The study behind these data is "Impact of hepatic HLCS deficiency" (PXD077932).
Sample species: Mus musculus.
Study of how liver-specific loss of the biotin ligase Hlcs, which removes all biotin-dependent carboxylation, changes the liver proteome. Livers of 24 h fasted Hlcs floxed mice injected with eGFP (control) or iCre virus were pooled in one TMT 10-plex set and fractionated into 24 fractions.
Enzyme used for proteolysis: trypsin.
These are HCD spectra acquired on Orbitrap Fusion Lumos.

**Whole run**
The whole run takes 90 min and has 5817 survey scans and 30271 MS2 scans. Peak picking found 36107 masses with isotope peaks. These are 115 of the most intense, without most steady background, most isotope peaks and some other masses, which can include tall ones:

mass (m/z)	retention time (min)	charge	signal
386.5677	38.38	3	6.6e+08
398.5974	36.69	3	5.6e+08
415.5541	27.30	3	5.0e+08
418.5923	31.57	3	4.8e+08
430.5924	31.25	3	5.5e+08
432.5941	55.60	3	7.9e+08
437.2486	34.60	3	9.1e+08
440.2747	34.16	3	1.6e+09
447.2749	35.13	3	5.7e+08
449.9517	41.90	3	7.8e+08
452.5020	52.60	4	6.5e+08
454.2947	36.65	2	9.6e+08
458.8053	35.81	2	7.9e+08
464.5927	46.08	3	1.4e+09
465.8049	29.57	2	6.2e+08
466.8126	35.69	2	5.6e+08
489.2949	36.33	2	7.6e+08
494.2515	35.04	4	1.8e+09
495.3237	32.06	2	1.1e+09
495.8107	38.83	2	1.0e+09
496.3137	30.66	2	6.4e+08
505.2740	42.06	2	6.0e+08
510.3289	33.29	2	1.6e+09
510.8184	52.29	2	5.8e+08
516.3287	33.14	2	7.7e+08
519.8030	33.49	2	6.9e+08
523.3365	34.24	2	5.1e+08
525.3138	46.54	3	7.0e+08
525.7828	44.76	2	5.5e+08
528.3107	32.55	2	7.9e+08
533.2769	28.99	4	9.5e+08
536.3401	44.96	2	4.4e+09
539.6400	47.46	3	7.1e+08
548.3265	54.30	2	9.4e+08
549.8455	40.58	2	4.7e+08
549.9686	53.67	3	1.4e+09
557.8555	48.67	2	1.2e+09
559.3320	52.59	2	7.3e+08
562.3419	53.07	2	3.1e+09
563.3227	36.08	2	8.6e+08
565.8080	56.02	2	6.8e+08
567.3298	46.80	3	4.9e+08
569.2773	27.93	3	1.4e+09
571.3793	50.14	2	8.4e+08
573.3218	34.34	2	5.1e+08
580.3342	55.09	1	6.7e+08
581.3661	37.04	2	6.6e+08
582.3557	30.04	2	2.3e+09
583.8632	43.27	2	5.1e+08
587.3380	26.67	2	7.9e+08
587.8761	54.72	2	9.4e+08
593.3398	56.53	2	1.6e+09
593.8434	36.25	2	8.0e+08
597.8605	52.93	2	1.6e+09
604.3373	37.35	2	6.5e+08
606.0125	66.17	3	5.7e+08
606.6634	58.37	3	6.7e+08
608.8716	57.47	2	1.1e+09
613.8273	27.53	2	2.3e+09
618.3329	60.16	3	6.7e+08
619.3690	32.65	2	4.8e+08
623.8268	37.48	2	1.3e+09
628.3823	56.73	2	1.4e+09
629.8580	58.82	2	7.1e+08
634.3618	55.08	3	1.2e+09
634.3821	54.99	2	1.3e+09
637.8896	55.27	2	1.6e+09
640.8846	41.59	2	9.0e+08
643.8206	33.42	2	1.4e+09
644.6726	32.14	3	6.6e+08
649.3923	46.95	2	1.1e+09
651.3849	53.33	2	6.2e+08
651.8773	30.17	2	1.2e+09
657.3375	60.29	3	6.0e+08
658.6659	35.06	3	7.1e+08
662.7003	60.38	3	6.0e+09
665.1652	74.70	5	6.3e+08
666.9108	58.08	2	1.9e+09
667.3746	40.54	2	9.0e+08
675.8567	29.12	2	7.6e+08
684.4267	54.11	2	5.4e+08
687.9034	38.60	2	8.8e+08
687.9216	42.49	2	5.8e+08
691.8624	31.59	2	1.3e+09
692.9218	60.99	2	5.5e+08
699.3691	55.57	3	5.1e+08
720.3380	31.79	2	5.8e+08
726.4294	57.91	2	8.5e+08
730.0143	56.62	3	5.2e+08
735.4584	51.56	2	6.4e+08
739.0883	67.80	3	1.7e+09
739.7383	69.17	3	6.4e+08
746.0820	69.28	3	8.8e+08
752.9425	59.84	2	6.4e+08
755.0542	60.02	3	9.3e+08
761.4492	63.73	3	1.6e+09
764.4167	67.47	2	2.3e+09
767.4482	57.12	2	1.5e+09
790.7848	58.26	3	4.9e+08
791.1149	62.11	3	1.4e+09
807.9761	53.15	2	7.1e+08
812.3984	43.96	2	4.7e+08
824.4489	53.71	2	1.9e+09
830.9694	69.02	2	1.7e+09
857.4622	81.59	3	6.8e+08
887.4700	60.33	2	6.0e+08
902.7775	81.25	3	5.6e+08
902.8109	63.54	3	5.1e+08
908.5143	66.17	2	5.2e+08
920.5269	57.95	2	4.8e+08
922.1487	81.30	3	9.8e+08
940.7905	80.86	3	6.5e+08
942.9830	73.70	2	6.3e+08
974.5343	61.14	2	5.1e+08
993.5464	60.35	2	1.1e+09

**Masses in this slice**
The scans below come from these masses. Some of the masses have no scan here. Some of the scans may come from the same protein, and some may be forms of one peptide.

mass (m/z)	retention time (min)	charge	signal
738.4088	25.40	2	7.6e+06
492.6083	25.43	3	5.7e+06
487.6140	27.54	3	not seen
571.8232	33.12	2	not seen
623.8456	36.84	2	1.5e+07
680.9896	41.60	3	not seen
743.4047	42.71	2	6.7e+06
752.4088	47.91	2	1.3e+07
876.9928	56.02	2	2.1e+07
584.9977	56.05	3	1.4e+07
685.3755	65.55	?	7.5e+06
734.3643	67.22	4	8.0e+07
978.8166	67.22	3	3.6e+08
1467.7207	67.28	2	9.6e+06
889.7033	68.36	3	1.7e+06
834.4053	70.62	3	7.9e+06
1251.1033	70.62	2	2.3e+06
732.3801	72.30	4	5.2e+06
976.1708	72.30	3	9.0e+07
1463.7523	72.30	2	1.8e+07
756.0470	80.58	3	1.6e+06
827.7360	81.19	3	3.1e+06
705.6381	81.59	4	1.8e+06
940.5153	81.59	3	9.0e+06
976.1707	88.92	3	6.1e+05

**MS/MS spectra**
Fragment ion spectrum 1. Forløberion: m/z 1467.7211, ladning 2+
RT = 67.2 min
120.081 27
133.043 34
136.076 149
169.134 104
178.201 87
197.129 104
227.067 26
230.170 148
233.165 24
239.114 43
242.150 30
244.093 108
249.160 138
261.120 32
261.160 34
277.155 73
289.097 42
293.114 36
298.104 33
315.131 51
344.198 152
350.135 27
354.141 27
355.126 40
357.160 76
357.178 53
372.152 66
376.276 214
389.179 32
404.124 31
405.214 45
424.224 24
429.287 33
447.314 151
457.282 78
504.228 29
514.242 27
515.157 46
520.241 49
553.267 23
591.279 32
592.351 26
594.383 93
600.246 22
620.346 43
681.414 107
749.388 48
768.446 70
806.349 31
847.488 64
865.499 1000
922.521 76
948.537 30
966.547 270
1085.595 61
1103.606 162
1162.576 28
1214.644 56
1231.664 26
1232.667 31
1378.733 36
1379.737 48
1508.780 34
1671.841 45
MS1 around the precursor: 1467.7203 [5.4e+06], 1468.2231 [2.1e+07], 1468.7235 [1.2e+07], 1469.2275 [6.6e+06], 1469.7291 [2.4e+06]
Interpretation: YLQDAGC(cam)PVFLYEFQHTPSSFAK(tmt)
Estimated probability: 99%
Assigned peaks:
865.499  y6
966.547  y7
376.276  y1
1103.606  y8
344.198  int PVF
447.314  y2
136.076  Imm-Y
230.170  intact tag
249.160  a2
244.093  int QD
681.414  y4
169.134  int PV-CO
197.129  int PV
594.383  y3
457.282  int PVFL
357.160  int C(cam)PV
277.155  b2
768.446  y5
372.152  int QDAG
847.488  y6-H2O
1085.595  y8-H2O
1214.644  y9-NH3
357.178  int LQD
315.131  int QDA
520.241  b4
749.388  int PVFLYE
1379.737  y10 13C
405.214  b3
239.114  int HT
620.346  int PVFLY
289.097  int AGC(cam)
1378.733  y10
293.114  int YE
133.043  Imm-C(cam)
261.160  int FL
591.279  b5
404.124  int DAGC(cam)
1232.667  y9 13C
948.537  y7-H2O
242.150  int LQ
504.228  int C(cam)PVF
120.081  Imm-F
514.242  int FQHT
1231.664  y9
233.165  int FL-CO
424.224  int FLY
553.267  int FLYE

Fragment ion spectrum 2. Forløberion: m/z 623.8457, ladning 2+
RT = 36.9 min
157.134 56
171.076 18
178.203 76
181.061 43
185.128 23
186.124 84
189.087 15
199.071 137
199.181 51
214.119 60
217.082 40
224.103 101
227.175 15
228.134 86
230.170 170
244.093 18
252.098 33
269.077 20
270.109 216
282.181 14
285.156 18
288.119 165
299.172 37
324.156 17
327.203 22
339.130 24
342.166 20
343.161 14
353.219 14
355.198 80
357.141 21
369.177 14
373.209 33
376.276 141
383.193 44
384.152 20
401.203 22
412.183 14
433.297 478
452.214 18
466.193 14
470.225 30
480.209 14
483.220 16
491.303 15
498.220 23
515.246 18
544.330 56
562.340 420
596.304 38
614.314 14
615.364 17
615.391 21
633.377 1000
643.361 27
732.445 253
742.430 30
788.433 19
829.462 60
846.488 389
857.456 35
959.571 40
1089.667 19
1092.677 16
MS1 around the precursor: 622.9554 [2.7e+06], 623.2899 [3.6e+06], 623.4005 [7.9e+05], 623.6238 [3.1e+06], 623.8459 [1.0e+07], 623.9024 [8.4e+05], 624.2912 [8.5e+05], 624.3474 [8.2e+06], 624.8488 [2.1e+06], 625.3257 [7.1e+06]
Interpretation: ESAINVAEGK(tmt)
Estimated probability: 99%
Assigned peaks:
633.377  y4
433.297  y2
562.340  y3
846.488  y6
732.445  y5
270.109  b3-H2O
230.170  intact tag
288.119  b3
376.276  y1
199.071  b2-H2O
228.134  int IN
186.124  int NV-CO
829.462  y6-NH3
214.119  int NV
544.330  y3-H2O
157.134  int AI-CO
383.193  b4-H2O
217.082  b2
959.571  y7
596.304  b6-H2O
299.172  int AIN
373.209  a4
498.220  b5-NH3
185.128  int AI
401.203  b4
327.203  int INV
285.156  int NVA
515.246  b5
615.364  y4-H2O
189.087  a2
614.314  b6

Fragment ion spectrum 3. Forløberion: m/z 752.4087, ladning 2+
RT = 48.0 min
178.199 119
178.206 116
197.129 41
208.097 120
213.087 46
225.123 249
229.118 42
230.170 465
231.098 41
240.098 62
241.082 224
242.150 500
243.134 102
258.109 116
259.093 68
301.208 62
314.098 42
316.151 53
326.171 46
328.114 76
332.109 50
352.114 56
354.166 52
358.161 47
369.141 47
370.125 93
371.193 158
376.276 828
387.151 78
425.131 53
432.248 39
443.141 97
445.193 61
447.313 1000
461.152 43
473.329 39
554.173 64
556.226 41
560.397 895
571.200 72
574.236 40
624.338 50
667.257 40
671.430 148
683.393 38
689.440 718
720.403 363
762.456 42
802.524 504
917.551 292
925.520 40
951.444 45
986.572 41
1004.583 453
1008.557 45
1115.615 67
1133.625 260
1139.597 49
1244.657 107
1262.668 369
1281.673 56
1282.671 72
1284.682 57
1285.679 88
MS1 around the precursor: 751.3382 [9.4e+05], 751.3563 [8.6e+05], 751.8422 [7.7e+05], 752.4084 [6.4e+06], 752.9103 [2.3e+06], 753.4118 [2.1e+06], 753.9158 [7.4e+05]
Interpretation: LQEESDLELAK(tmt)
Estimated probability: 99%
Assigned peaks:
447.313  y2
560.397  y3
376.276  y1
689.440  y4
802.524  y5
242.150  b2
230.170  intact tag
1004.583  y7
1262.668  y9
917.551  y6
1133.625  y8
225.123  b2-NH3
241.082  int EE-H2O
371.193  b3
671.430  y4-H2O
258.109  int QE
1244.657  y9-H2O
243.134  int LE
387.151  int QEE
259.093  int EE
1115.615  y8-H2O
240.098  int QE-H2O
445.193  int ESDL
316.151  int SDL
354.166  b3-NH3
332.109  int ESD
358.161  int DLE
369.141  int QEE-H2O
461.152  int EESD
314.098  int ESD-H2O
229.118  int DL
231.098  int EE-CO
986.572  y7-H2O

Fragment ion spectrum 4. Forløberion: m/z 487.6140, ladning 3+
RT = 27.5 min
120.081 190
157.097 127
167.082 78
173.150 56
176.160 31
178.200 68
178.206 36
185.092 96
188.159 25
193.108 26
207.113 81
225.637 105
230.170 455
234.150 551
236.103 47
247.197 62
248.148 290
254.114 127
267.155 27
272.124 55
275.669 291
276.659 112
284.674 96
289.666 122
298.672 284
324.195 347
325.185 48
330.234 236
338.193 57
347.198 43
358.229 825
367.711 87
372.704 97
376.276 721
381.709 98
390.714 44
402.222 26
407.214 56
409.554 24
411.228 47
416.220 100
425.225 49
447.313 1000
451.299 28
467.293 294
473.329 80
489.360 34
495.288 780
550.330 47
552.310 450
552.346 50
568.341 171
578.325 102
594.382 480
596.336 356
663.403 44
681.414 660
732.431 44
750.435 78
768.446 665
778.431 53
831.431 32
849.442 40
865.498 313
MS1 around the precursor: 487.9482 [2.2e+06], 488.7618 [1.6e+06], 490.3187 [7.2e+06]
Against scan 1, this peptide measures about 1473.61 Da lighter. Recurring here: scan 1's y1, y2, y3, y4, y5 and y6.
Interpretation: (tmt)-QHTPSSFAK(tmt)
Estimated probability: 99%
Assigned peaks:
447.313  y2
358.229  b1
495.288  b2
376.276  y1
768.446  y5
681.414  y4
594.382  y3
230.170  intact tag
552.310  y8^2+
596.336  b3
865.498  y6
467.293  a2
248.148  b2^2+
298.672  b3^2+
330.234  a1
120.081  Imm-F
568.341  a3
254.114  int PSS-H2O
157.097  int PS-CO
289.666  b3-H2O^2+
578.325  b3-H2O
381.709  b5-H2O^2+
185.092  int PS
167.082  int PS-H2O
750.435  y5-H2O
338.193  b4-H2O^2+
272.124  int PSS
425.225  b6-H2O^2+
663.403  y4-H2O
390.714  b5^2+
347.198  b4^2+
849.442  b6-H2O

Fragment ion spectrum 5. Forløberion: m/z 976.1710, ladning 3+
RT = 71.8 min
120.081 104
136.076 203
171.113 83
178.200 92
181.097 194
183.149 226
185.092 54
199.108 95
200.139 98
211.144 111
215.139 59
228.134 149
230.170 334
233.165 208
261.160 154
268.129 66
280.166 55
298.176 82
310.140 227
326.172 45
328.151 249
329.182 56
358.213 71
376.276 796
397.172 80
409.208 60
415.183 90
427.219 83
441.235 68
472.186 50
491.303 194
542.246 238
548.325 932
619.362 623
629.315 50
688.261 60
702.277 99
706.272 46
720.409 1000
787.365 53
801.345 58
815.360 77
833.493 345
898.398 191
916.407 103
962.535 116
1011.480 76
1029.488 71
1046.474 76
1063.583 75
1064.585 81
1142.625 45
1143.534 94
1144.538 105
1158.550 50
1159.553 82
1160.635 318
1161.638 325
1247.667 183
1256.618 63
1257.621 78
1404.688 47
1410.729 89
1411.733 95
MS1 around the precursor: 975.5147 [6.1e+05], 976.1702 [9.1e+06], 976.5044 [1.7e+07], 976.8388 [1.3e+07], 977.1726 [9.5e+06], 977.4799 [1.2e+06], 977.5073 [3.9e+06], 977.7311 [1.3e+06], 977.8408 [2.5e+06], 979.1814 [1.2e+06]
Interpretation: IFPISEDC(cam)LTLNIYSPTEITAGDK(tmt)
Estimated probability: 99%
Assigned peaks:
720.409  y5
548.325  y3
376.276  y1
619.362  y4
833.493  y6
230.170  intact tag
1161.638  y9 13C
1160.635  y9
328.151  int PTE
542.246  int PISED
310.140  int PTE-H2O
183.149  int PI-CO
233.165  a2
136.076  Imm-Y
491.303  y2
181.097  int PT-H2O
1247.667  y10
261.160  b2
228.134  int LN
962.535  y7
211.144  int PI
120.081  Imm-F
702.277  int PISEDC(cam)
200.139  int LN-CO
1411.733  y11 13C
199.108  int PT
415.183  int SPTE
1410.729  y11
171.113  int PT-CO
427.219  int PISE
298.176  int PIS
1064.585  y8 13C
1063.583  y8
358.213  b3
441.235  int PTEI
215.139  int LT
329.182  int TLN
280.166  int PIS-H2O
185.092  int SP
1158.550  b10-H2O
1142.625  y9-H2O

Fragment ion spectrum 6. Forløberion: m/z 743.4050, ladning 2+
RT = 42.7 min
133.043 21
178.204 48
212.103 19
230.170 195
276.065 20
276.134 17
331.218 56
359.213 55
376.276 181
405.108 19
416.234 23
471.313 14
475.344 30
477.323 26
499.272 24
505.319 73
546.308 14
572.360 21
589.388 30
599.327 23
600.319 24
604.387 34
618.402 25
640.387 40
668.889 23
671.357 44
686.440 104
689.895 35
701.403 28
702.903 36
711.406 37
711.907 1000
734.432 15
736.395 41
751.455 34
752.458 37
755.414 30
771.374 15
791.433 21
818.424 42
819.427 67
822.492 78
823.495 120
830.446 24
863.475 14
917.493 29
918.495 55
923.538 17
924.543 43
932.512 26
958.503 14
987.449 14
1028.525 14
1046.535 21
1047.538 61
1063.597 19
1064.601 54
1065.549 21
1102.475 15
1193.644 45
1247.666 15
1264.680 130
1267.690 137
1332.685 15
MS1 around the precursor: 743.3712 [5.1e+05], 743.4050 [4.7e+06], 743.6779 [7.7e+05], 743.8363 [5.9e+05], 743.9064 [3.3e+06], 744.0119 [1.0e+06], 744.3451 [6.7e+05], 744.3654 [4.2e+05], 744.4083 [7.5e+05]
Interpretation: (tmt)-EGM(ox)TAFVEK(tmt)
Estimated probability: 99%
Assigned peaks:
230.170  intact tag
376.276  y1
822.492  y5
505.319  y2
331.218  a1
359.213  b1
671.357  b5-CH4SO
818.424  b6-CH4SO
711.406  p-CH4SO^2+
604.387  y3
751.455  y4
917.493  b7-CH4SO
600.319  b4-CH4SO
499.272  b3-CH4SO
416.234  b2
1046.535  b8-CH4SO
1063.597  y8-CH4SO
923.538  y6
734.432  y4-NH3

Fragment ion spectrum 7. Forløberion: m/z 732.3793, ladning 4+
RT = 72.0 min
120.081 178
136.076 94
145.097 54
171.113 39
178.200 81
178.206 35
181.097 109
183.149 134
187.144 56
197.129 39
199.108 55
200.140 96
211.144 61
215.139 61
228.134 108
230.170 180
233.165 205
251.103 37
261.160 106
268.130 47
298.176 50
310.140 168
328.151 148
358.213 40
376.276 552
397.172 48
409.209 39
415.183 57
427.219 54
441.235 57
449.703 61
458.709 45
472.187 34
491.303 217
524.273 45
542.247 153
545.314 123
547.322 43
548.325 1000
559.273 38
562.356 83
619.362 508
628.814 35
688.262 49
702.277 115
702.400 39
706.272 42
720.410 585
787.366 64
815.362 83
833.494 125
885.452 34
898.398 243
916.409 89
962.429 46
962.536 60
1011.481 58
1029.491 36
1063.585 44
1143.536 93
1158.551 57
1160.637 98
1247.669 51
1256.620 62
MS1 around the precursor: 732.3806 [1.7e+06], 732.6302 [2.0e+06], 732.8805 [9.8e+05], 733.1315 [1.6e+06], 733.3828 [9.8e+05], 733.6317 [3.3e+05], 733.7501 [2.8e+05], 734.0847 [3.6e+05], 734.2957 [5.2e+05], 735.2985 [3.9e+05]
The same neutral mass as scan 5, at another charge and at about the same time. Recurring here: that scan's y3, y4, y5, y6, y7, y8, y9 and y10.
Interpretation: IFPISEDC(cam)LTLNIYSPTEITAGDK(tmt)
Estimated probability: 99%
Assigned peaks:
548.325  y3
720.410  y5
376.276  y1
619.362  y4
491.303  y2
233.165  a2
230.170  intact tag
120.081  Imm-F
310.140  int PTE-H2O
542.247  int PISED
328.151  int PTE
183.149  int PI-CO
833.494  y6
702.277  int PISEDC(cam)
181.097  int PT-H2O
228.134  int LN
261.160  b2
1160.637  y9
200.140  int LN-CO
136.076  Imm-Y
215.139  int LT
211.144  int PI
962.536  y7
1158.551  b10-H2O
415.183  int SPTE
441.235  int PTEI
187.144  int LT-CO
199.108  int PT
427.219  int PISE
1247.669  y10
298.176  int PIS
962.429  b8
1063.585  y8
358.213  b3
197.129  int LT-H2O
702.400  y5-H2O
171.113  int PT-CO
251.103  int YS

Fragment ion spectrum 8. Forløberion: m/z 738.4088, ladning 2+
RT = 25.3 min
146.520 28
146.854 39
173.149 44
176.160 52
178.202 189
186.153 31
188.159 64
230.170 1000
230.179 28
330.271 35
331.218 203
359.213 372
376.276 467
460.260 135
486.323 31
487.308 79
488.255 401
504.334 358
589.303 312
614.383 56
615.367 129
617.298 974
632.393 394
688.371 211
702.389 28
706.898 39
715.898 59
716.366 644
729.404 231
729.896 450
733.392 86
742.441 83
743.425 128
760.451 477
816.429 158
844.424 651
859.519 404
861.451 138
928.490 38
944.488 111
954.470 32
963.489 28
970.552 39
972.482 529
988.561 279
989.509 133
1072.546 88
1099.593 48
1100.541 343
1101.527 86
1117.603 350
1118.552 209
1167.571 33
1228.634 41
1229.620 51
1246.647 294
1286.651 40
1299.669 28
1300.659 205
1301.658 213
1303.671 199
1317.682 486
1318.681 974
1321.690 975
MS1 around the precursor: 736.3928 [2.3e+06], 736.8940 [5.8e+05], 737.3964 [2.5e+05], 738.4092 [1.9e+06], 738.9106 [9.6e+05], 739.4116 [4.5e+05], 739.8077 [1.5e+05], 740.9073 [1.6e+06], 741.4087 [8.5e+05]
Interpretation: (tmt)-EEEVQQQK(tmt)
Estimated probability: 99%
Assigned peaks:
230.170  intact tag
617.298  b3
844.424  b5
716.366  b4
972.482  b6
760.451  y4
376.276  y1
729.896  p-NH3^2+
859.519  y5
488.255  b2
632.393  y3
359.213  b1
504.334  y2
1117.603  y7
1100.541  b7
589.303  a3
988.561  y6
729.404  p-H2O^2+
688.371  a4
331.218  a1
816.429  a5
460.260  a2
615.367  y3-NH3
743.425  y4-NH3
944.488  a6
1072.546  a7
742.441  y4-H2O
487.308  y2-NH3
614.383  y3-H2O
1099.593  y7-H2O
970.552  y6-H2O
954.470  b6-H2O
486.323  y2-H2O

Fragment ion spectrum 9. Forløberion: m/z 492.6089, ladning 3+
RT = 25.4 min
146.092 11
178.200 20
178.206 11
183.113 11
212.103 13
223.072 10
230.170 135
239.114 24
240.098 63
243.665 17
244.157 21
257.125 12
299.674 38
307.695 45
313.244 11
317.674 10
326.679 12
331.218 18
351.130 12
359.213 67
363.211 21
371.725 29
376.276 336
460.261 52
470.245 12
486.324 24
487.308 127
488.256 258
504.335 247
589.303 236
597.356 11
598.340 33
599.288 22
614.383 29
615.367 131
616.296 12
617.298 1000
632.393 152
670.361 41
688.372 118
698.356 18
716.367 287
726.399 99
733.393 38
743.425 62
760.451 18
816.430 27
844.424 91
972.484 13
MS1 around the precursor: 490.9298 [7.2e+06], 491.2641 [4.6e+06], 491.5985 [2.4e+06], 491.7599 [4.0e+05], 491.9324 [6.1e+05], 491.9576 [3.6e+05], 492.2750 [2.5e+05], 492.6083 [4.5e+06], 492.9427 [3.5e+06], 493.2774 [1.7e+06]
Same neutral mass as scan 8, in a different charge state and at about the same time. Shared peaks include that scan's b3, b4, b5, b6, y1, y2, y3 and y4.
Interpretation: (tmt)-EEEVQQQK(tmt)
Estimated probability: 99%
Assigned peaks:
617.298  b3
376.276  y1
716.367  b4
488.256  b2
504.335  y2
589.303  a3
632.393  y3
230.170  intact tag
615.367  y3-NH3
487.308  y2-NH3
688.372  a4
844.424  b5
359.213  b1
743.425  y4-NH3
460.261  a2
614.383  y3-H2O
816.430  a5
486.324  y2-H2O
599.288  b3-H2O
244.157  y2-NH3^2+
698.356  b4-H2O
760.451  y4
331.218  a1
972.484  b6
470.245  b2-H2O
257.125  int QQ

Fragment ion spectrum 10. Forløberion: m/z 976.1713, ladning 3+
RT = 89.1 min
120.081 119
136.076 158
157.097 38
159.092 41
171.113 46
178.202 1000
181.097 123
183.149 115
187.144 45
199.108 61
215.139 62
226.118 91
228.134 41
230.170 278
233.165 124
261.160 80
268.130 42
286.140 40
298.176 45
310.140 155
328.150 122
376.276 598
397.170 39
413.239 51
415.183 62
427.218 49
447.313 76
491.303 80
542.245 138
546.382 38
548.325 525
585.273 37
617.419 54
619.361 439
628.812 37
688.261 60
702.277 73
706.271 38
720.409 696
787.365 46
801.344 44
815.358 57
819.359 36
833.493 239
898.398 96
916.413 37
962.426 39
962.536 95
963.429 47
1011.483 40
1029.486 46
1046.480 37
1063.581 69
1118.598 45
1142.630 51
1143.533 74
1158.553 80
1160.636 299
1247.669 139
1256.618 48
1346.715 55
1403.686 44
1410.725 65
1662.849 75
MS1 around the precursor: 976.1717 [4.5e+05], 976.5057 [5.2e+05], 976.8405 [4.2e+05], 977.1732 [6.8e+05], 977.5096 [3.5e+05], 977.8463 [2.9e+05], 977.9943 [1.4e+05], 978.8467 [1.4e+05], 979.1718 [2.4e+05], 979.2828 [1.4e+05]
The same precursor as scan 5, but 17 min later. Recurring here: that scan's y4, y5, y6, y7, y8, y9, y10 and y11.
Interpretation: IFPISEDC(cam)LTLNIYSPTEITAGDK(tmt)
Estimated probability: 99%
Assigned peaks:
720.409  y5
376.276  y1
548.325  y3
619.361  y4
1160.636  y9
230.170  intact tag
833.493  y6
136.076  Imm-Y
310.140  int PTE-H2O
1247.669  y10
542.245  int PISED
233.165  a2
181.097  int PT-H2O
328.150  int PTE
120.081  Imm-F
962.536  y7
1158.553  b10-H2O
261.160  b2
491.303  y2
702.277  int PISEDC(cam)
1063.581  y8
1410.725  y11
415.183  int SPTE
215.139  int LT
199.108  int PT
1142.630  y9-H2O
427.218  int PISE
963.429  b8 13C
171.113  int PT-CO
187.144  int LT-CO
298.176  int PIS
1403.686  b12
268.130  int SPT-H2O
228.134  int LN
286.140  int SPT
962.426  b8

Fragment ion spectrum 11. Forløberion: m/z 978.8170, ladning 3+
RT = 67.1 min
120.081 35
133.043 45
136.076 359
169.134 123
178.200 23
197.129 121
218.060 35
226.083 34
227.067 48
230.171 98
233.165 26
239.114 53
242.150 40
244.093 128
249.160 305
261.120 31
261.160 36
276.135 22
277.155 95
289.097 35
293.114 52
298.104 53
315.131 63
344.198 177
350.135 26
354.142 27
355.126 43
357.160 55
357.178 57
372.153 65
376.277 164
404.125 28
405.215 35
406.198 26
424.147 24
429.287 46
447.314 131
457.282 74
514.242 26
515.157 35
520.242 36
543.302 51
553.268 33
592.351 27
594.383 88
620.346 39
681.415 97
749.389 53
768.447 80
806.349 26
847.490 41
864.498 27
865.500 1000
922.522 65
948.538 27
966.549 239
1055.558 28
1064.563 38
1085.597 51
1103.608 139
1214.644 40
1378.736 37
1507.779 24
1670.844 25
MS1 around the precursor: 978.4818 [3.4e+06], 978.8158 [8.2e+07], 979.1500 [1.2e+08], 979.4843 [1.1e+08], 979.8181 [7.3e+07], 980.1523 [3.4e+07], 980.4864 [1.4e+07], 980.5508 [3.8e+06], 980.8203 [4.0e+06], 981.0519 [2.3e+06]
Same neutral mass as scan 1, at another charge and at about the same time. Recurring here: that scan's y2, y3, y4, y5, y6, y7, y8 and y10.
Interpretation: YLQDAGC(cam)PVFLYEFQHTPSSFAK(tmt)
Estimated probability: 99%
Assigned peaks:
865.500  y6
136.076  Imm-Y
249.160  a2
966.549  y7
344.198  int PVF
376.277  y1
1103.608  y8
447.314  y2
244.093  int QD
169.134  int PV-CO
197.129  int PV
230.171  intact tag
681.415  y4
277.155  b2
594.383  y3
768.447  y5
457.282  int PVFL
372.153  int QDAG
315.131  int QDA
357.178  int LQD
357.160  int C(cam)PV
749.389  int PVFLYE
239.114  int HT
293.114  int YE
543.302  y8-H2O^2+
1085.597  y8-H2O
133.043  Imm-C(cam)
847.490  y6-H2O
242.150  int LQ
1214.644  y9-NH3
620.346  int PVFLY
1378.736  y10
520.242  b4
261.160  int FL
289.097  int AGC(cam)
405.215  b3
120.081  Imm-F
218.060  int GC(cam)
553.268  int FLYE
404.125  int DAGC(cam)
1055.558  y16-NH3^2+
948.538  y7-H2O
514.242  int FQHT
233.165  int FL-CO
406.198  int LYE
1670.844  y12
1507.779  y11
276.135  int FQ

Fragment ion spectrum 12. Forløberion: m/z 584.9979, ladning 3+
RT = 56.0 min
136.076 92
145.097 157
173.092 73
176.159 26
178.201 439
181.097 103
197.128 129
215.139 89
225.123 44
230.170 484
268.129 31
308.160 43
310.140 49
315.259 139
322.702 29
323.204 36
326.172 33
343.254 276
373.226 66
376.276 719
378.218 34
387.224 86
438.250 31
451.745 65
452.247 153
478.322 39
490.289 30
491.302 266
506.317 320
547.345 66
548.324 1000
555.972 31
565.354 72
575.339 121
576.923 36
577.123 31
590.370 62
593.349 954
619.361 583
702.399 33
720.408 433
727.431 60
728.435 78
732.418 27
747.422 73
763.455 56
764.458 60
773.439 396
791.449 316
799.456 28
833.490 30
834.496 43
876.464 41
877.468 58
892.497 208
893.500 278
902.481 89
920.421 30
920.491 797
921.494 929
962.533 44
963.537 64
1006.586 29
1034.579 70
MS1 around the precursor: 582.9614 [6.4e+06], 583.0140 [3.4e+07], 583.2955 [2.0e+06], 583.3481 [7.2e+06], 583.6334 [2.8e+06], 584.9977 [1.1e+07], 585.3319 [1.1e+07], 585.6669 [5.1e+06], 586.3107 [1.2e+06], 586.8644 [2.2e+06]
Relative to scan 7, this peptide measures about 1173.52 Da lighter. The peaks in common include that scan's y1, y2, y3, y4, y5, y6 and y7.
Interpretation: (tmt)-IYSPTEITAGDK(tmt)
Estimated probability: 99%
Assigned peaks:
548.324  y3
593.349  b3
921.494  b6 13C
920.491  b6
376.276  y1
619.361  y4
230.170  intact tag
720.408  y5
773.439  b5-H2O
506.317  b2
791.449  b5
343.254  b1
491.302  y2
892.497  a6
145.097  int TA-CO
315.259  a1
197.128  int IT-H2O
575.339  b3-H2O
136.076  Imm-Y
902.481  b6-H2O
215.139  int IT
173.092  int TA
565.354  a3
763.455  a5
962.533  y7
478.322  a2
702.399  y5-H2O
833.490  y6

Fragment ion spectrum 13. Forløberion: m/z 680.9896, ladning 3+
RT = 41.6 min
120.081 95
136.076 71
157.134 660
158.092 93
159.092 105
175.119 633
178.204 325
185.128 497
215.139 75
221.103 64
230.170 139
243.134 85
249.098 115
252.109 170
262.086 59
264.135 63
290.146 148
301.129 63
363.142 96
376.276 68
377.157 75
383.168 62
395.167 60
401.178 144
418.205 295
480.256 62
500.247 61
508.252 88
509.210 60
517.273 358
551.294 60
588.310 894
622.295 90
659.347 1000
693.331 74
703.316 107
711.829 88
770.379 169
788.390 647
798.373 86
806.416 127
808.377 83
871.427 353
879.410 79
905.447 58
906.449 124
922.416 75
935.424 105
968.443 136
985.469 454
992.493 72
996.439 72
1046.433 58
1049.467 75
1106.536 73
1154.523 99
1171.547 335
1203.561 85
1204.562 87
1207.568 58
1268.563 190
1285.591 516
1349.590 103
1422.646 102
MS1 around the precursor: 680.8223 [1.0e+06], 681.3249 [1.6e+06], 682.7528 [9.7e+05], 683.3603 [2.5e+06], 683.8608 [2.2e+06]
Interpretation: LALEQHNWNM(ox)EAAVQDR
Estimated probability: 99%
Assigned peaks:
659.347  y6
588.310  y5
157.134  a2
788.390  y7
175.119  y1
1285.591  y11-CH4SO
185.128  b2
985.469  y9-CH4SO
517.273  y4
871.427  y8-CH4SO
1171.547  y10-CH4SO
418.205  y3
252.109  int HN
770.379  y7-H2O
290.146  y2
401.178  y3-NH3
806.416  b7
159.092  Imm-W
935.424  y8
1349.590  y11
1422.646  y12-CH4SO
158.092  y1-NH3
508.252  int LEQH
243.134  int LE
215.139  int LE-CO
377.157  int EQH-H2O
1049.467  y9
1106.536  b9
992.493  b8
301.129  int NW
500.247  y4-NH3
509.210  int EQHN
395.167  int EQH
262.086  int NM(ox)

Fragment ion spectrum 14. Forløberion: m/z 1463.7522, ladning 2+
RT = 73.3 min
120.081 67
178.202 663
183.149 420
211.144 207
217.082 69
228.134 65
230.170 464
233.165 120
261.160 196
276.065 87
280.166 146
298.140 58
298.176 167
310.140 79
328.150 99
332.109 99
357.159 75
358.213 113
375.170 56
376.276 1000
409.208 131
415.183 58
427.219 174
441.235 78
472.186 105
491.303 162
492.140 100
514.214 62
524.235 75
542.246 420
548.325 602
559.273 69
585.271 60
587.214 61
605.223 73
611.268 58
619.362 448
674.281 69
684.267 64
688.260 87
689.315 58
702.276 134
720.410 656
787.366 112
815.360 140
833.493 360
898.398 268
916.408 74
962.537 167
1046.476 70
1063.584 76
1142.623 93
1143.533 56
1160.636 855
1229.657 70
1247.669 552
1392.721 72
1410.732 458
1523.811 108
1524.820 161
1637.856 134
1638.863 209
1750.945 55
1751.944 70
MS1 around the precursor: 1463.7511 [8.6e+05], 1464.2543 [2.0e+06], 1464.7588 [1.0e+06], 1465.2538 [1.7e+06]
The same neutral mass as scan 5, in a different charge state, but 2 min later. The peaks in common include that scan's y4, y5, y6, y7, y8, y9, y10 and y11.
Interpretation: IFPISEDC(cam)LTLNIYSPTEITAGDK(tmt)
Estimated probability: 99%
Assigned peaks:
376.276  y1
1160.636  y9
720.410  y5
548.325  y3
1247.669  y10
230.170  intact tag
1410.732  y11
619.362  y4
183.149  int PI-CO
542.246  int PISED
833.493  y6
1638.863  y13 13C
211.144  int PI
261.160  b2
427.219  int PISE
962.537  y7
298.176  int PIS
491.303  y2
1524.820  y12 13C
280.166  int PIS-H2O
702.276  int PISEDC(cam)
1637.856  y13
233.165  a2
358.213  b3
1523.811  y12
492.140  int SEDC(cam)
328.150  int PTE
332.109  int SED
1142.623  y9-H2O
276.065  int DC(cam)
310.140  int PTE-H2O
441.235  int PTEI
1063.584  y8
357.159  int C(cam)LT-H2O
1392.721  y11-H2O
1751.944  y14 13C
1229.657  y10-H2O
217.082  int SE
120.081  Imm-F
228.134  int LN
415.183  int SPTE
375.170  int C(cam)LT
1750.945  y14

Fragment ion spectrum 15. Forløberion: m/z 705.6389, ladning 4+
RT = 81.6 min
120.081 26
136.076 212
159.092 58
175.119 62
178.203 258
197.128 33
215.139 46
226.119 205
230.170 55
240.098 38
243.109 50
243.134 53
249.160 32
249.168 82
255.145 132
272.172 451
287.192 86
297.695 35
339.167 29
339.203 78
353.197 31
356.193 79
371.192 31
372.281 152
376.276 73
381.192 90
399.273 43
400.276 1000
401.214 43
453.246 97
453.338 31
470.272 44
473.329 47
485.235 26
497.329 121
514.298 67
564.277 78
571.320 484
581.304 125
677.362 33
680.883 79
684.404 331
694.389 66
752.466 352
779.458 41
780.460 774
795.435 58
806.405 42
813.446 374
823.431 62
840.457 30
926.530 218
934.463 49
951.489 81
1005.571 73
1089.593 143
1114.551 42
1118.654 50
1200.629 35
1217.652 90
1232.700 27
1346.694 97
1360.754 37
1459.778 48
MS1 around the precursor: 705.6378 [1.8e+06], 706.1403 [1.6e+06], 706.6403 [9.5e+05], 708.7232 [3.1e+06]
Interpretation: (tmt)-GLPPWPQLNQLEQYLEIGLEPR
Estimated probability: 99%
Assigned peaks:
400.276  b2
780.460  b5
571.320  y5
272.172  y2
813.446  y7
752.466  a5
684.404  y6
926.530  y8
136.076  Imm-Y
226.119  int PQ
372.281  a2
1089.593  y9
255.145  y2-NH3
581.304  int PQLNQ
497.329  b3
1346.694  y11
453.246  int PQLN
381.192  int PPW
1217.652  y10
287.192  b1
356.193  int QLN
339.203  int PQL
1005.571  b7
514.298  y4
694.389  int PQLNQL
175.119  y1
159.092  Imm-W
795.435  y7-H2O
230.170  intact tag
243.134  int LE
1118.654  b8
243.109  int NQ
1459.778  y12
215.139  int LE-CO
401.214  y3
1360.754  b10
1200.629  y10-NH3
371.192  int QLE
1232.700  b9
485.235  int NQLE

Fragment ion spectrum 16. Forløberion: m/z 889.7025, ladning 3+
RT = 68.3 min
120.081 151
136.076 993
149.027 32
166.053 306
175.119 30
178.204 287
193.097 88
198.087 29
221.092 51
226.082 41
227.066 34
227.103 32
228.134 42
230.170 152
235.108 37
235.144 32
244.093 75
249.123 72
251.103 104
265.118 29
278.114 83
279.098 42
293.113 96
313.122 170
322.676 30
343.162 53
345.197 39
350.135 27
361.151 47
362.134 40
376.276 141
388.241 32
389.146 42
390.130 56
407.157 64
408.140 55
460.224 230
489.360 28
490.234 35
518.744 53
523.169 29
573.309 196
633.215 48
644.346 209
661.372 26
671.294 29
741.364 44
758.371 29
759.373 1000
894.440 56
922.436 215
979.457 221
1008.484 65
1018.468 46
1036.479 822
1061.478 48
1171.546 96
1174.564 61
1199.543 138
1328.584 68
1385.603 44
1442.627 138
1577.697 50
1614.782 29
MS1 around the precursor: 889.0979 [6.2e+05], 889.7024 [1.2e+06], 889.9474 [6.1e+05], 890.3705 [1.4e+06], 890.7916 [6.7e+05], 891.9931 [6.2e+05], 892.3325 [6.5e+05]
Interpretation: (tmt)-DDLADYGGYEGGYVQDYEDFM(ox)
Estimated probability: 99%
Assigned peaks:
759.373  b5
136.076  Imm-Y
1036.479  b8
166.053  y1
460.224  b2
979.457  b7
922.436  b6
644.346  b4
573.309  b3
313.122  y2
230.170  intact tag
120.081  Imm-F
1199.543  b9
1442.627  b12
251.103  int DY-CO
1171.546  a9
293.113  int YE
193.097  int YG-CO
278.114  int YGG
244.093  int QD
249.123  y2-CH4SO
1328.584  b10
1008.484  a8
407.157  int QDY
390.130  int DYE-H2O
894.440  a6
408.140  int DYE
343.162  int VQD
221.092  int YG
1018.468  b8-H2O
741.364  b5-H2O
1385.603  b11
228.134  int VQ
279.098  int DY
345.197  b1
523.169  int DYED
265.118  int YE-CO
350.135  int ADY

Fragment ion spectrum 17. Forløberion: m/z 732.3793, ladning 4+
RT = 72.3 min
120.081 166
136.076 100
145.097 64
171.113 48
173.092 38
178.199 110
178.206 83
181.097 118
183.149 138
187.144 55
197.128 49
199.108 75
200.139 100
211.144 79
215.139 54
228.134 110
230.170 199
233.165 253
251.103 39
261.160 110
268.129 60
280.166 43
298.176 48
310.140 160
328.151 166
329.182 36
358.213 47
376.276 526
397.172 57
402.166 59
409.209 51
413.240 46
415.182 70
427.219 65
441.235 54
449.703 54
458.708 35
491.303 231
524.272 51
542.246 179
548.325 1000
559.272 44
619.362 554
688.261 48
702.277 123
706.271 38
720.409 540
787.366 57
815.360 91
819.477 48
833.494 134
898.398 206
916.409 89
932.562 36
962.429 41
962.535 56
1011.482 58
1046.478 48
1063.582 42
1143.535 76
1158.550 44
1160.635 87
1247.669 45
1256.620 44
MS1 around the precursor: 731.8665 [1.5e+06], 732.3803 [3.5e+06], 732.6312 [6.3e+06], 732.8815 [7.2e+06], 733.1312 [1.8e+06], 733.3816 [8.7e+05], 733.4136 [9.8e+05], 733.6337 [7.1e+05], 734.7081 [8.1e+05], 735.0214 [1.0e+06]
Same precursor as scan 7 and at about the same time. The peaks in common include that scan's y3, y4, y5, y6, y7, y8, y9 and y10.
Interpretation: IFPISEDC(cam)LTLNIYSPTEITAGDK(tmt)
Estimated probability: 99%
Assigned peaks:
548.325  y3
619.362  y4
720.409  y5
376.276  y1
233.165  a2
491.303  y2
230.170  intact tag
542.246  int PISED
120.081  Imm-F
328.151  int PTE
310.140  int PTE-H2O
183.149  int PI-CO
833.494  y6
702.277  int PISEDC(cam)
181.097  int PT-H2O
228.134  int LN
261.160  b2
136.076  Imm-Y
200.139  int LN-CO
1160.635  y9
211.144  int PI
199.108  int PT
415.182  int SPTE
427.219  int PISE
145.097  int TA-CO
962.535  y7
187.144  int LT-CO
215.139  int LT
441.235  int PTEI
197.128  int LT-H2O
171.113  int PT-CO
298.176  int PIS
358.213  b3
1247.669  y10
1158.550  b10-H2O
280.166  int PIS-H2O
1063.582  y8
962.429  b8
251.103  int YS
173.092  int TA
329.182  int TLN

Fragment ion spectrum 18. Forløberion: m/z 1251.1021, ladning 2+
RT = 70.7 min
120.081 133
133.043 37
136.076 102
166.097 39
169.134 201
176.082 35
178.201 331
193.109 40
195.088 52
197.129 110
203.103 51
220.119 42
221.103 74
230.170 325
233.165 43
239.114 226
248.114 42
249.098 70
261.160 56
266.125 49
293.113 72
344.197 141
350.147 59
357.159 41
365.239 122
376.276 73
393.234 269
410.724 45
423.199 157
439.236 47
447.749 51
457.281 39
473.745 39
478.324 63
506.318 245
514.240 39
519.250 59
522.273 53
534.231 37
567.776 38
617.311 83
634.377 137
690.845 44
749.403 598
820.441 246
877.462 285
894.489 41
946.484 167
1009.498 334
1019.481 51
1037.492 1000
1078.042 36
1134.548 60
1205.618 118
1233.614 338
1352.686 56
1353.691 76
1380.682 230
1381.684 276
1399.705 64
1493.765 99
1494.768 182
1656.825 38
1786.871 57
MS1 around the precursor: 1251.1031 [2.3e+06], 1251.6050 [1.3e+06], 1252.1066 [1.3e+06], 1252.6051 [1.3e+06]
Interpretation: (tmt)-YLQDAGC(cam)PVFLYEFQHTPS
Estimated probability: 99%
Assigned peaks:
1037.492  b7
749.403  b4
1233.614  b9
1009.498  a7
230.170  intact tag
877.462  b6
1381.684  b10 13C
393.234  b1
820.441  b5
506.318  b2
1380.682  b10
239.114  int HT
169.134  int PV-CO
423.199  y4-H2O
344.197  int PVF
634.377  b3
120.081  Imm-F
365.239  a1
1205.618  a9
197.129  int PV
136.076  Imm-Y
1493.765  b11
1353.691  a10 13C
221.103  int HT-H2O
293.113  int YE
478.324  a2
1134.548  b8
261.160  int FL
1352.686  a10
1019.481  b7-H2O
203.103  y2
266.125  int QH
233.165  int FL-CO
357.159  int C(cam)PV
457.281  int PVFL
514.240  int FQHT
1656.825  b12
133.043  Imm-C(cam)

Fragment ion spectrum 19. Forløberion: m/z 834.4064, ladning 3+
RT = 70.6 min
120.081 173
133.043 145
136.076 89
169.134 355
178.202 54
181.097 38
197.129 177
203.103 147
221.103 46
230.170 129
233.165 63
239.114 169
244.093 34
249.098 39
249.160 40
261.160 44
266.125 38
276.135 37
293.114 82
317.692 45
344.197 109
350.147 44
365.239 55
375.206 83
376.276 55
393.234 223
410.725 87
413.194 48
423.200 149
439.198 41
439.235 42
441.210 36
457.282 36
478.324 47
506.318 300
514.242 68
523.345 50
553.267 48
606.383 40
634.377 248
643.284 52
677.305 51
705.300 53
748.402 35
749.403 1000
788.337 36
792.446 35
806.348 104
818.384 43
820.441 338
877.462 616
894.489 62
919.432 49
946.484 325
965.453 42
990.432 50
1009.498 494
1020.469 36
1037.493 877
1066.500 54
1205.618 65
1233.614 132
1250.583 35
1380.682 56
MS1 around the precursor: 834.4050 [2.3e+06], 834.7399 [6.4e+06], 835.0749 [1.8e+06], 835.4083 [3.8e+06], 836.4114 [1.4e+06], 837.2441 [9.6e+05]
Same neutral mass as scan 18, in a different charge state and at about the same time. The peaks in common include that scan's b3, b4, b5, b6, b7, b9, b10 and y2.
Interpretation: (tmt)-YLQDAGC(cam)PVFLYEFQHTPS
Estimated probability: 98%
Assigned peaks:
749.403  b4
1037.493  b7
877.462  b6
1009.498  a7
169.134  int PV-CO
820.441  b5
506.318  b2
634.377  b3
393.234  b1
197.129  int PV
120.081  Imm-F
239.114  int HT
423.200  y4-H2O
203.103  y2
133.043  Imm-C(cam)
1233.614  b9
230.170  intact tag
344.197  int PVF
136.076  Imm-Y
293.114  int YE
514.242  int FQHT
1205.618  a9
233.165  int FL-CO
1380.682  b10
365.239  a1
990.432  y8-H2O
553.267  int FLYE
413.194  int FQH
478.324  a2
221.103  int HT-H2O
261.160  int FL
606.383  a3
266.125  int QH
276.135  y5-H2O^2+
1020.469  b7-NH3
457.282  int PVFL
441.210  y4
792.446  a5
1250.583  y10-H2O
244.093  int QD

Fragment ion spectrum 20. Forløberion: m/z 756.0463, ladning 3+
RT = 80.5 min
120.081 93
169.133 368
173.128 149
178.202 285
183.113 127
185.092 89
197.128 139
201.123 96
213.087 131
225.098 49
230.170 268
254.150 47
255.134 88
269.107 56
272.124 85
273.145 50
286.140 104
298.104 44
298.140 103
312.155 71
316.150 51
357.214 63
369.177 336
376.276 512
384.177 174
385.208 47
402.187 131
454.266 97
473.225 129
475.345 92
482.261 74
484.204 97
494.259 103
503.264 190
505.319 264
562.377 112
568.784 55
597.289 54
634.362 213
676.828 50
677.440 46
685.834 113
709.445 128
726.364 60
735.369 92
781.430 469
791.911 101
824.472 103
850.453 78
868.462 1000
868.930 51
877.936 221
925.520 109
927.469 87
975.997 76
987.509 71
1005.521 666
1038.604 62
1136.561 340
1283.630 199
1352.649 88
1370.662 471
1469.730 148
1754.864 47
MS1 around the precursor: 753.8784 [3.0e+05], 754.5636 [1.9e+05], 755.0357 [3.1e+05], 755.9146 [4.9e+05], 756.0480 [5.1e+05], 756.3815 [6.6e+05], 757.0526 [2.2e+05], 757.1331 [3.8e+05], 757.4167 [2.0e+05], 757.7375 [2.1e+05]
Interpretation: VTDPVGDIVSFMHSFEEK(tmt)
Estimated probability: 99%
Assigned peaks:
868.462  y5
1005.521  y6
376.276  y1
1370.662  y9
781.430  y4
169.133  int PV-CO
1136.561  y7
369.177  int DPVG
230.170  intact tag
505.319  y2
877.936  y13^2+
634.362  y3
1283.630  y8
503.264  y6^2+
173.128  a2
1469.730  y10
197.128  int PV
213.087  int DP
183.113  b2-H2O
685.834  y9^2+
286.140  int GDI
494.259  b5-H2O
298.140  b3-H2O
791.911  y11^2+
201.123  b2
120.081  Imm-F
735.369  y10^2+
185.092  int DP-CO
1352.649  y9-H2O
927.469  y14^2+
272.124  int VGD
850.453  y5-H2O
975.997  y15^2+
482.261  int PVGDI
312.155  int DPV
987.509  y6-H2O
726.364  y10-H2O^2+
269.107  int MH
568.784  y7^2+
868.930  y13-H2O^2+
316.150  b3
676.828  y9-H2O^2+
225.098  int HS
385.208  int VGDI
1754.864  y13
254.150  int PVG

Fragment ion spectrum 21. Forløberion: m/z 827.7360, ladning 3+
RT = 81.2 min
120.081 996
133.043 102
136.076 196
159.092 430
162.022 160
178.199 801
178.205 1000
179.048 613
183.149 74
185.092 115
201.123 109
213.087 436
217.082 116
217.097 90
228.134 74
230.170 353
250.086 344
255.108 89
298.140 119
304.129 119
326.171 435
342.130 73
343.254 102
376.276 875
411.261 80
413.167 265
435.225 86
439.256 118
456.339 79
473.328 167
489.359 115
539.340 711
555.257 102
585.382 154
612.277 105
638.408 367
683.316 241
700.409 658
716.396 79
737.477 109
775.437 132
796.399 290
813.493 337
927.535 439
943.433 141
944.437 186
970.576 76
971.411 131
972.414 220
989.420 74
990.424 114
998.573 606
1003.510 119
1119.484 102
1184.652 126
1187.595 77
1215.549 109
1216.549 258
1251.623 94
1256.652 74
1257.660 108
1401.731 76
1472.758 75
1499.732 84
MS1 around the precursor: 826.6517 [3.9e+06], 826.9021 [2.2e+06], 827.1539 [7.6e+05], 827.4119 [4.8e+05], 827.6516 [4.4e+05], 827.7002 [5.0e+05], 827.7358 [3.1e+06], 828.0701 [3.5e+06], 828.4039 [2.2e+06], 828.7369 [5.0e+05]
Interpretation: (tmt)-ILEDLNAWSEAQNFANSVAC(cam)
Estimated probability: 99%
Assigned peaks:
120.081  Imm-F
700.409  b4
179.048  y1
998.573  b7
927.535  b6
159.092  Imm-W
230.170  intact tag
250.086  y2
813.493  b5
585.382  b3
1184.652  b8
343.254  b1
133.043  Imm-C(cam)
456.339  b2
970.576  a7

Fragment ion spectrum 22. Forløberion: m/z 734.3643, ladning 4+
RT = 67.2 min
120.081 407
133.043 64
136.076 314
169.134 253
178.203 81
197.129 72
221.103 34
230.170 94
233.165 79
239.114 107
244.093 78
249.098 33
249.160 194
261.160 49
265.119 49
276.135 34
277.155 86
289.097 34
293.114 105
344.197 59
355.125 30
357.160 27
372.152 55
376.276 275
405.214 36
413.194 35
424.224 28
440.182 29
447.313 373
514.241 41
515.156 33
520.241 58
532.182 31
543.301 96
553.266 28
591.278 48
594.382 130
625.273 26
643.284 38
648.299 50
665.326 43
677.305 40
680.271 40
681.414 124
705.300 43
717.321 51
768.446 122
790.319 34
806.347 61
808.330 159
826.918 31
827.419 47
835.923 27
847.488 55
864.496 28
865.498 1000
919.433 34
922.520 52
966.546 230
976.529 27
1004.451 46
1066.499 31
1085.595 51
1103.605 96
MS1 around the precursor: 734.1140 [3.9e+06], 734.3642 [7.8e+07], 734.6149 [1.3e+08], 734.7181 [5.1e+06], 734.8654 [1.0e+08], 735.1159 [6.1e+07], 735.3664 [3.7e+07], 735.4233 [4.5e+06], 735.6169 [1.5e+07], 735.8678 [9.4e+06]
Same neutral mass as scan 1, in a different charge state and at about the same time. The peaks in common include scan 1's y1, y2, y3, y4, y5, y6, y7 and y8.
Interpretation: YLQDAGC(cam)PVFLYEFQHTPSSFAK(tmt)
Estimated probability: 99%
Assigned peaks:
865.498  y6
120.081  Imm-F
447.313  y2
136.076  Imm-Y
376.276  y1
169.134  int PV-CO
966.546  y7
249.160  a2
808.330  b7
594.382  y3
681.414  y4
768.446  y5
239.114  int HT
293.114  int YE
1103.605  y8
543.301  y8-H2O^2+
230.170  intact tag
277.155  b2
233.165  int FL-CO
244.093  int QD
197.129  int PV
133.043  Imm-C(cam)
344.197  int PVF
520.241  b4
847.488  y6-H2O
372.152  int QDAG
1085.595  y8-H2O
648.299  b6
261.160  int FL
265.119  int YE-CO
591.278  b5
827.419  y12-H2O^2+ 13C
1004.451  b9
665.326  y21^4+
514.241  int FQHT
405.214  b3
413.194  int FQH
790.319  b7-H2O
289.097  int AGC(cam)
276.135  int FQ
221.103  int HT-H2O
826.918  y12-H2O^2+
440.182  int YEF
553.266  int FLYE
424.224  int FLY
835.923  y12^2+
357.160  int C(cam)PV

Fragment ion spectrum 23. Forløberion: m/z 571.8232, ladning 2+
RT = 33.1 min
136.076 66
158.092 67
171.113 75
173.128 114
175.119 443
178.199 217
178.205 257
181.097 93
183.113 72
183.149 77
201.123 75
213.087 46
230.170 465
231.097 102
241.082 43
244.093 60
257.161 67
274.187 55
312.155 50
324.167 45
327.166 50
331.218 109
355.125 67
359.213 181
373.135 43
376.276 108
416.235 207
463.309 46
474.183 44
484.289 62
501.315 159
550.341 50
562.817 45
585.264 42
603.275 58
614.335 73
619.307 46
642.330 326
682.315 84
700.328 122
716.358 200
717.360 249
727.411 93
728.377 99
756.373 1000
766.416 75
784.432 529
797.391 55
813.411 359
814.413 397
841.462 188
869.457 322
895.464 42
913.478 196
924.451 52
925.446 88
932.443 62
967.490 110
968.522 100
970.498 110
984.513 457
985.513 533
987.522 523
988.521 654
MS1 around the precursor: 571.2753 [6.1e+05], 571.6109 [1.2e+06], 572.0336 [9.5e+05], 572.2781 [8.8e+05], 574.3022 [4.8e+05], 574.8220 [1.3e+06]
Interpretation: (tmt)-EGPENIVR
Estimated probability: 99%
Assigned peaks:
756.373  b5
784.432  y7
230.170  intact tag
175.119  y1
642.330  b4
869.457  b6
416.235  b2
841.462  a6
359.213  b1
501.315  y4
331.218  a1
968.522  b7
728.377  a5
727.411  y6
766.416  y7-H2O
614.335  a4
257.161  y2-NH3
158.092  y1-NH3
484.289  y4-NH3
274.187  y2
562.817  p-H2O^2+

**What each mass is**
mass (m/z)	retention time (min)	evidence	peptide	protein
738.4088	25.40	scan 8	(tmt)-EEEVQQQK(tmt)	Faf2
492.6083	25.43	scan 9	(tmt)-EEEVQQQK(tmt)	Faf2
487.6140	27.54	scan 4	(tmt)-QHTPSSFAK(tmt)	Ces3a (or a close relative)
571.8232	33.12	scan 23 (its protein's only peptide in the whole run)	(tmt)-EGPENIVR	Aspscr1 (rests on one peptide)
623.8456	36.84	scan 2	ESAINVAEGK(tmt)	Stoml2
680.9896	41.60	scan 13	LALEQHNWNM(ox)EAAVQDR	Faf2
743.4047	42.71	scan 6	(tmt)-EGM(ox)TAFVEK(tmt)	Echs1
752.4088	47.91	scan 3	LQEESDLELAK(tmt)	Eif3j1 (or a close relative)
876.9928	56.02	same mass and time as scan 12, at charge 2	(tmt)-IYSPTEITAGDK(tmt)	Ces3a (or a close relative)
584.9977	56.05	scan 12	(tmt)-IYSPTEITAGDK(tmt)	Ces3a (or a close relative)
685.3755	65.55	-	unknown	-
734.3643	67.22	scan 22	YLQDAGC(cam)PVFLYEFQHTPSSFAK(tmt)	Ces3a
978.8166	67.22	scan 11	YLQDAGC(cam)PVFLYEFQHTPSSFAK(tmt)	Ces3a
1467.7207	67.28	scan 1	YLQDAGC(cam)PVFLYEFQHTPSSFAK(tmt)	Ces3a
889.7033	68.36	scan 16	(tmt)-DDLADYGGYEGGYVQDYEDFM(ox)	Eif3j1 (or a close relative)
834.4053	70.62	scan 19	(tmt)-YLQDAGC(cam)PVFLYEFQHTPS	Ces3a
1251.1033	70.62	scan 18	(tmt)-YLQDAGC(cam)PVFLYEFQHTPS	Ces3a
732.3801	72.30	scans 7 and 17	IFPISEDC(cam)LTLNIYSPTEITAGDK(tmt)	Ces3a (or a close relative)
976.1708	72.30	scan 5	IFPISEDC(cam)LTLNIYSPTEITAGDK(tmt)	Ces3a (or a close relative)
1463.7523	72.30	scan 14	IFPISEDC(cam)LTLNIYSPTEITAGDK(tmt)	Ces3a (or a close relative)
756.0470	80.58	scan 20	VTDPVGDIVSFMHSFEEK(tmt)	Faf2
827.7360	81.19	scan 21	(tmt)-ILEDLNAWSEAQNFANSVAC(cam)	Ces3a
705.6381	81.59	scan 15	(tmt)-GLPPWPQLNQLEQYLEIGLEPR	Ces3a
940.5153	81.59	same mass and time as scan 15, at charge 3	(tmt)-GLPPWPQLNQLEQYLEIGLEPR	Ces3a
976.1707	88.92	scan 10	IFPISEDC(cam)LTLNIYSPTEITAGDK(tmt)	Ces3a (or a close relative)

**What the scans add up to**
- Scans 1, 4, 5, 7, 10, 11, 12, 14, 15, 17, 18, 19, 21 and 22: 7 peptides of Carboxylesterase 3A (Ces3a, Q63880). These scans cover residues 120-143, 265-284, 428-450 and 513-534 of its 571 residues. 3 of the peptides could also come from a close relative.
- Scans 3 and 16: 2 peptides of Eukaryotic translation initiation factor 3 subunit J-A (Eif3j1, Q3UGC7). These scans cover residues 126-136 and 241-261 of its 261 residues. Each could also come from a close relative.
- Scans 8, 9, 13 and 20: 3 peptides of FAS-associated factor 2 (Faf2, Q3TDN2). These scans cover residues 34-50, 129-146 and 322-329 of its 445 residues.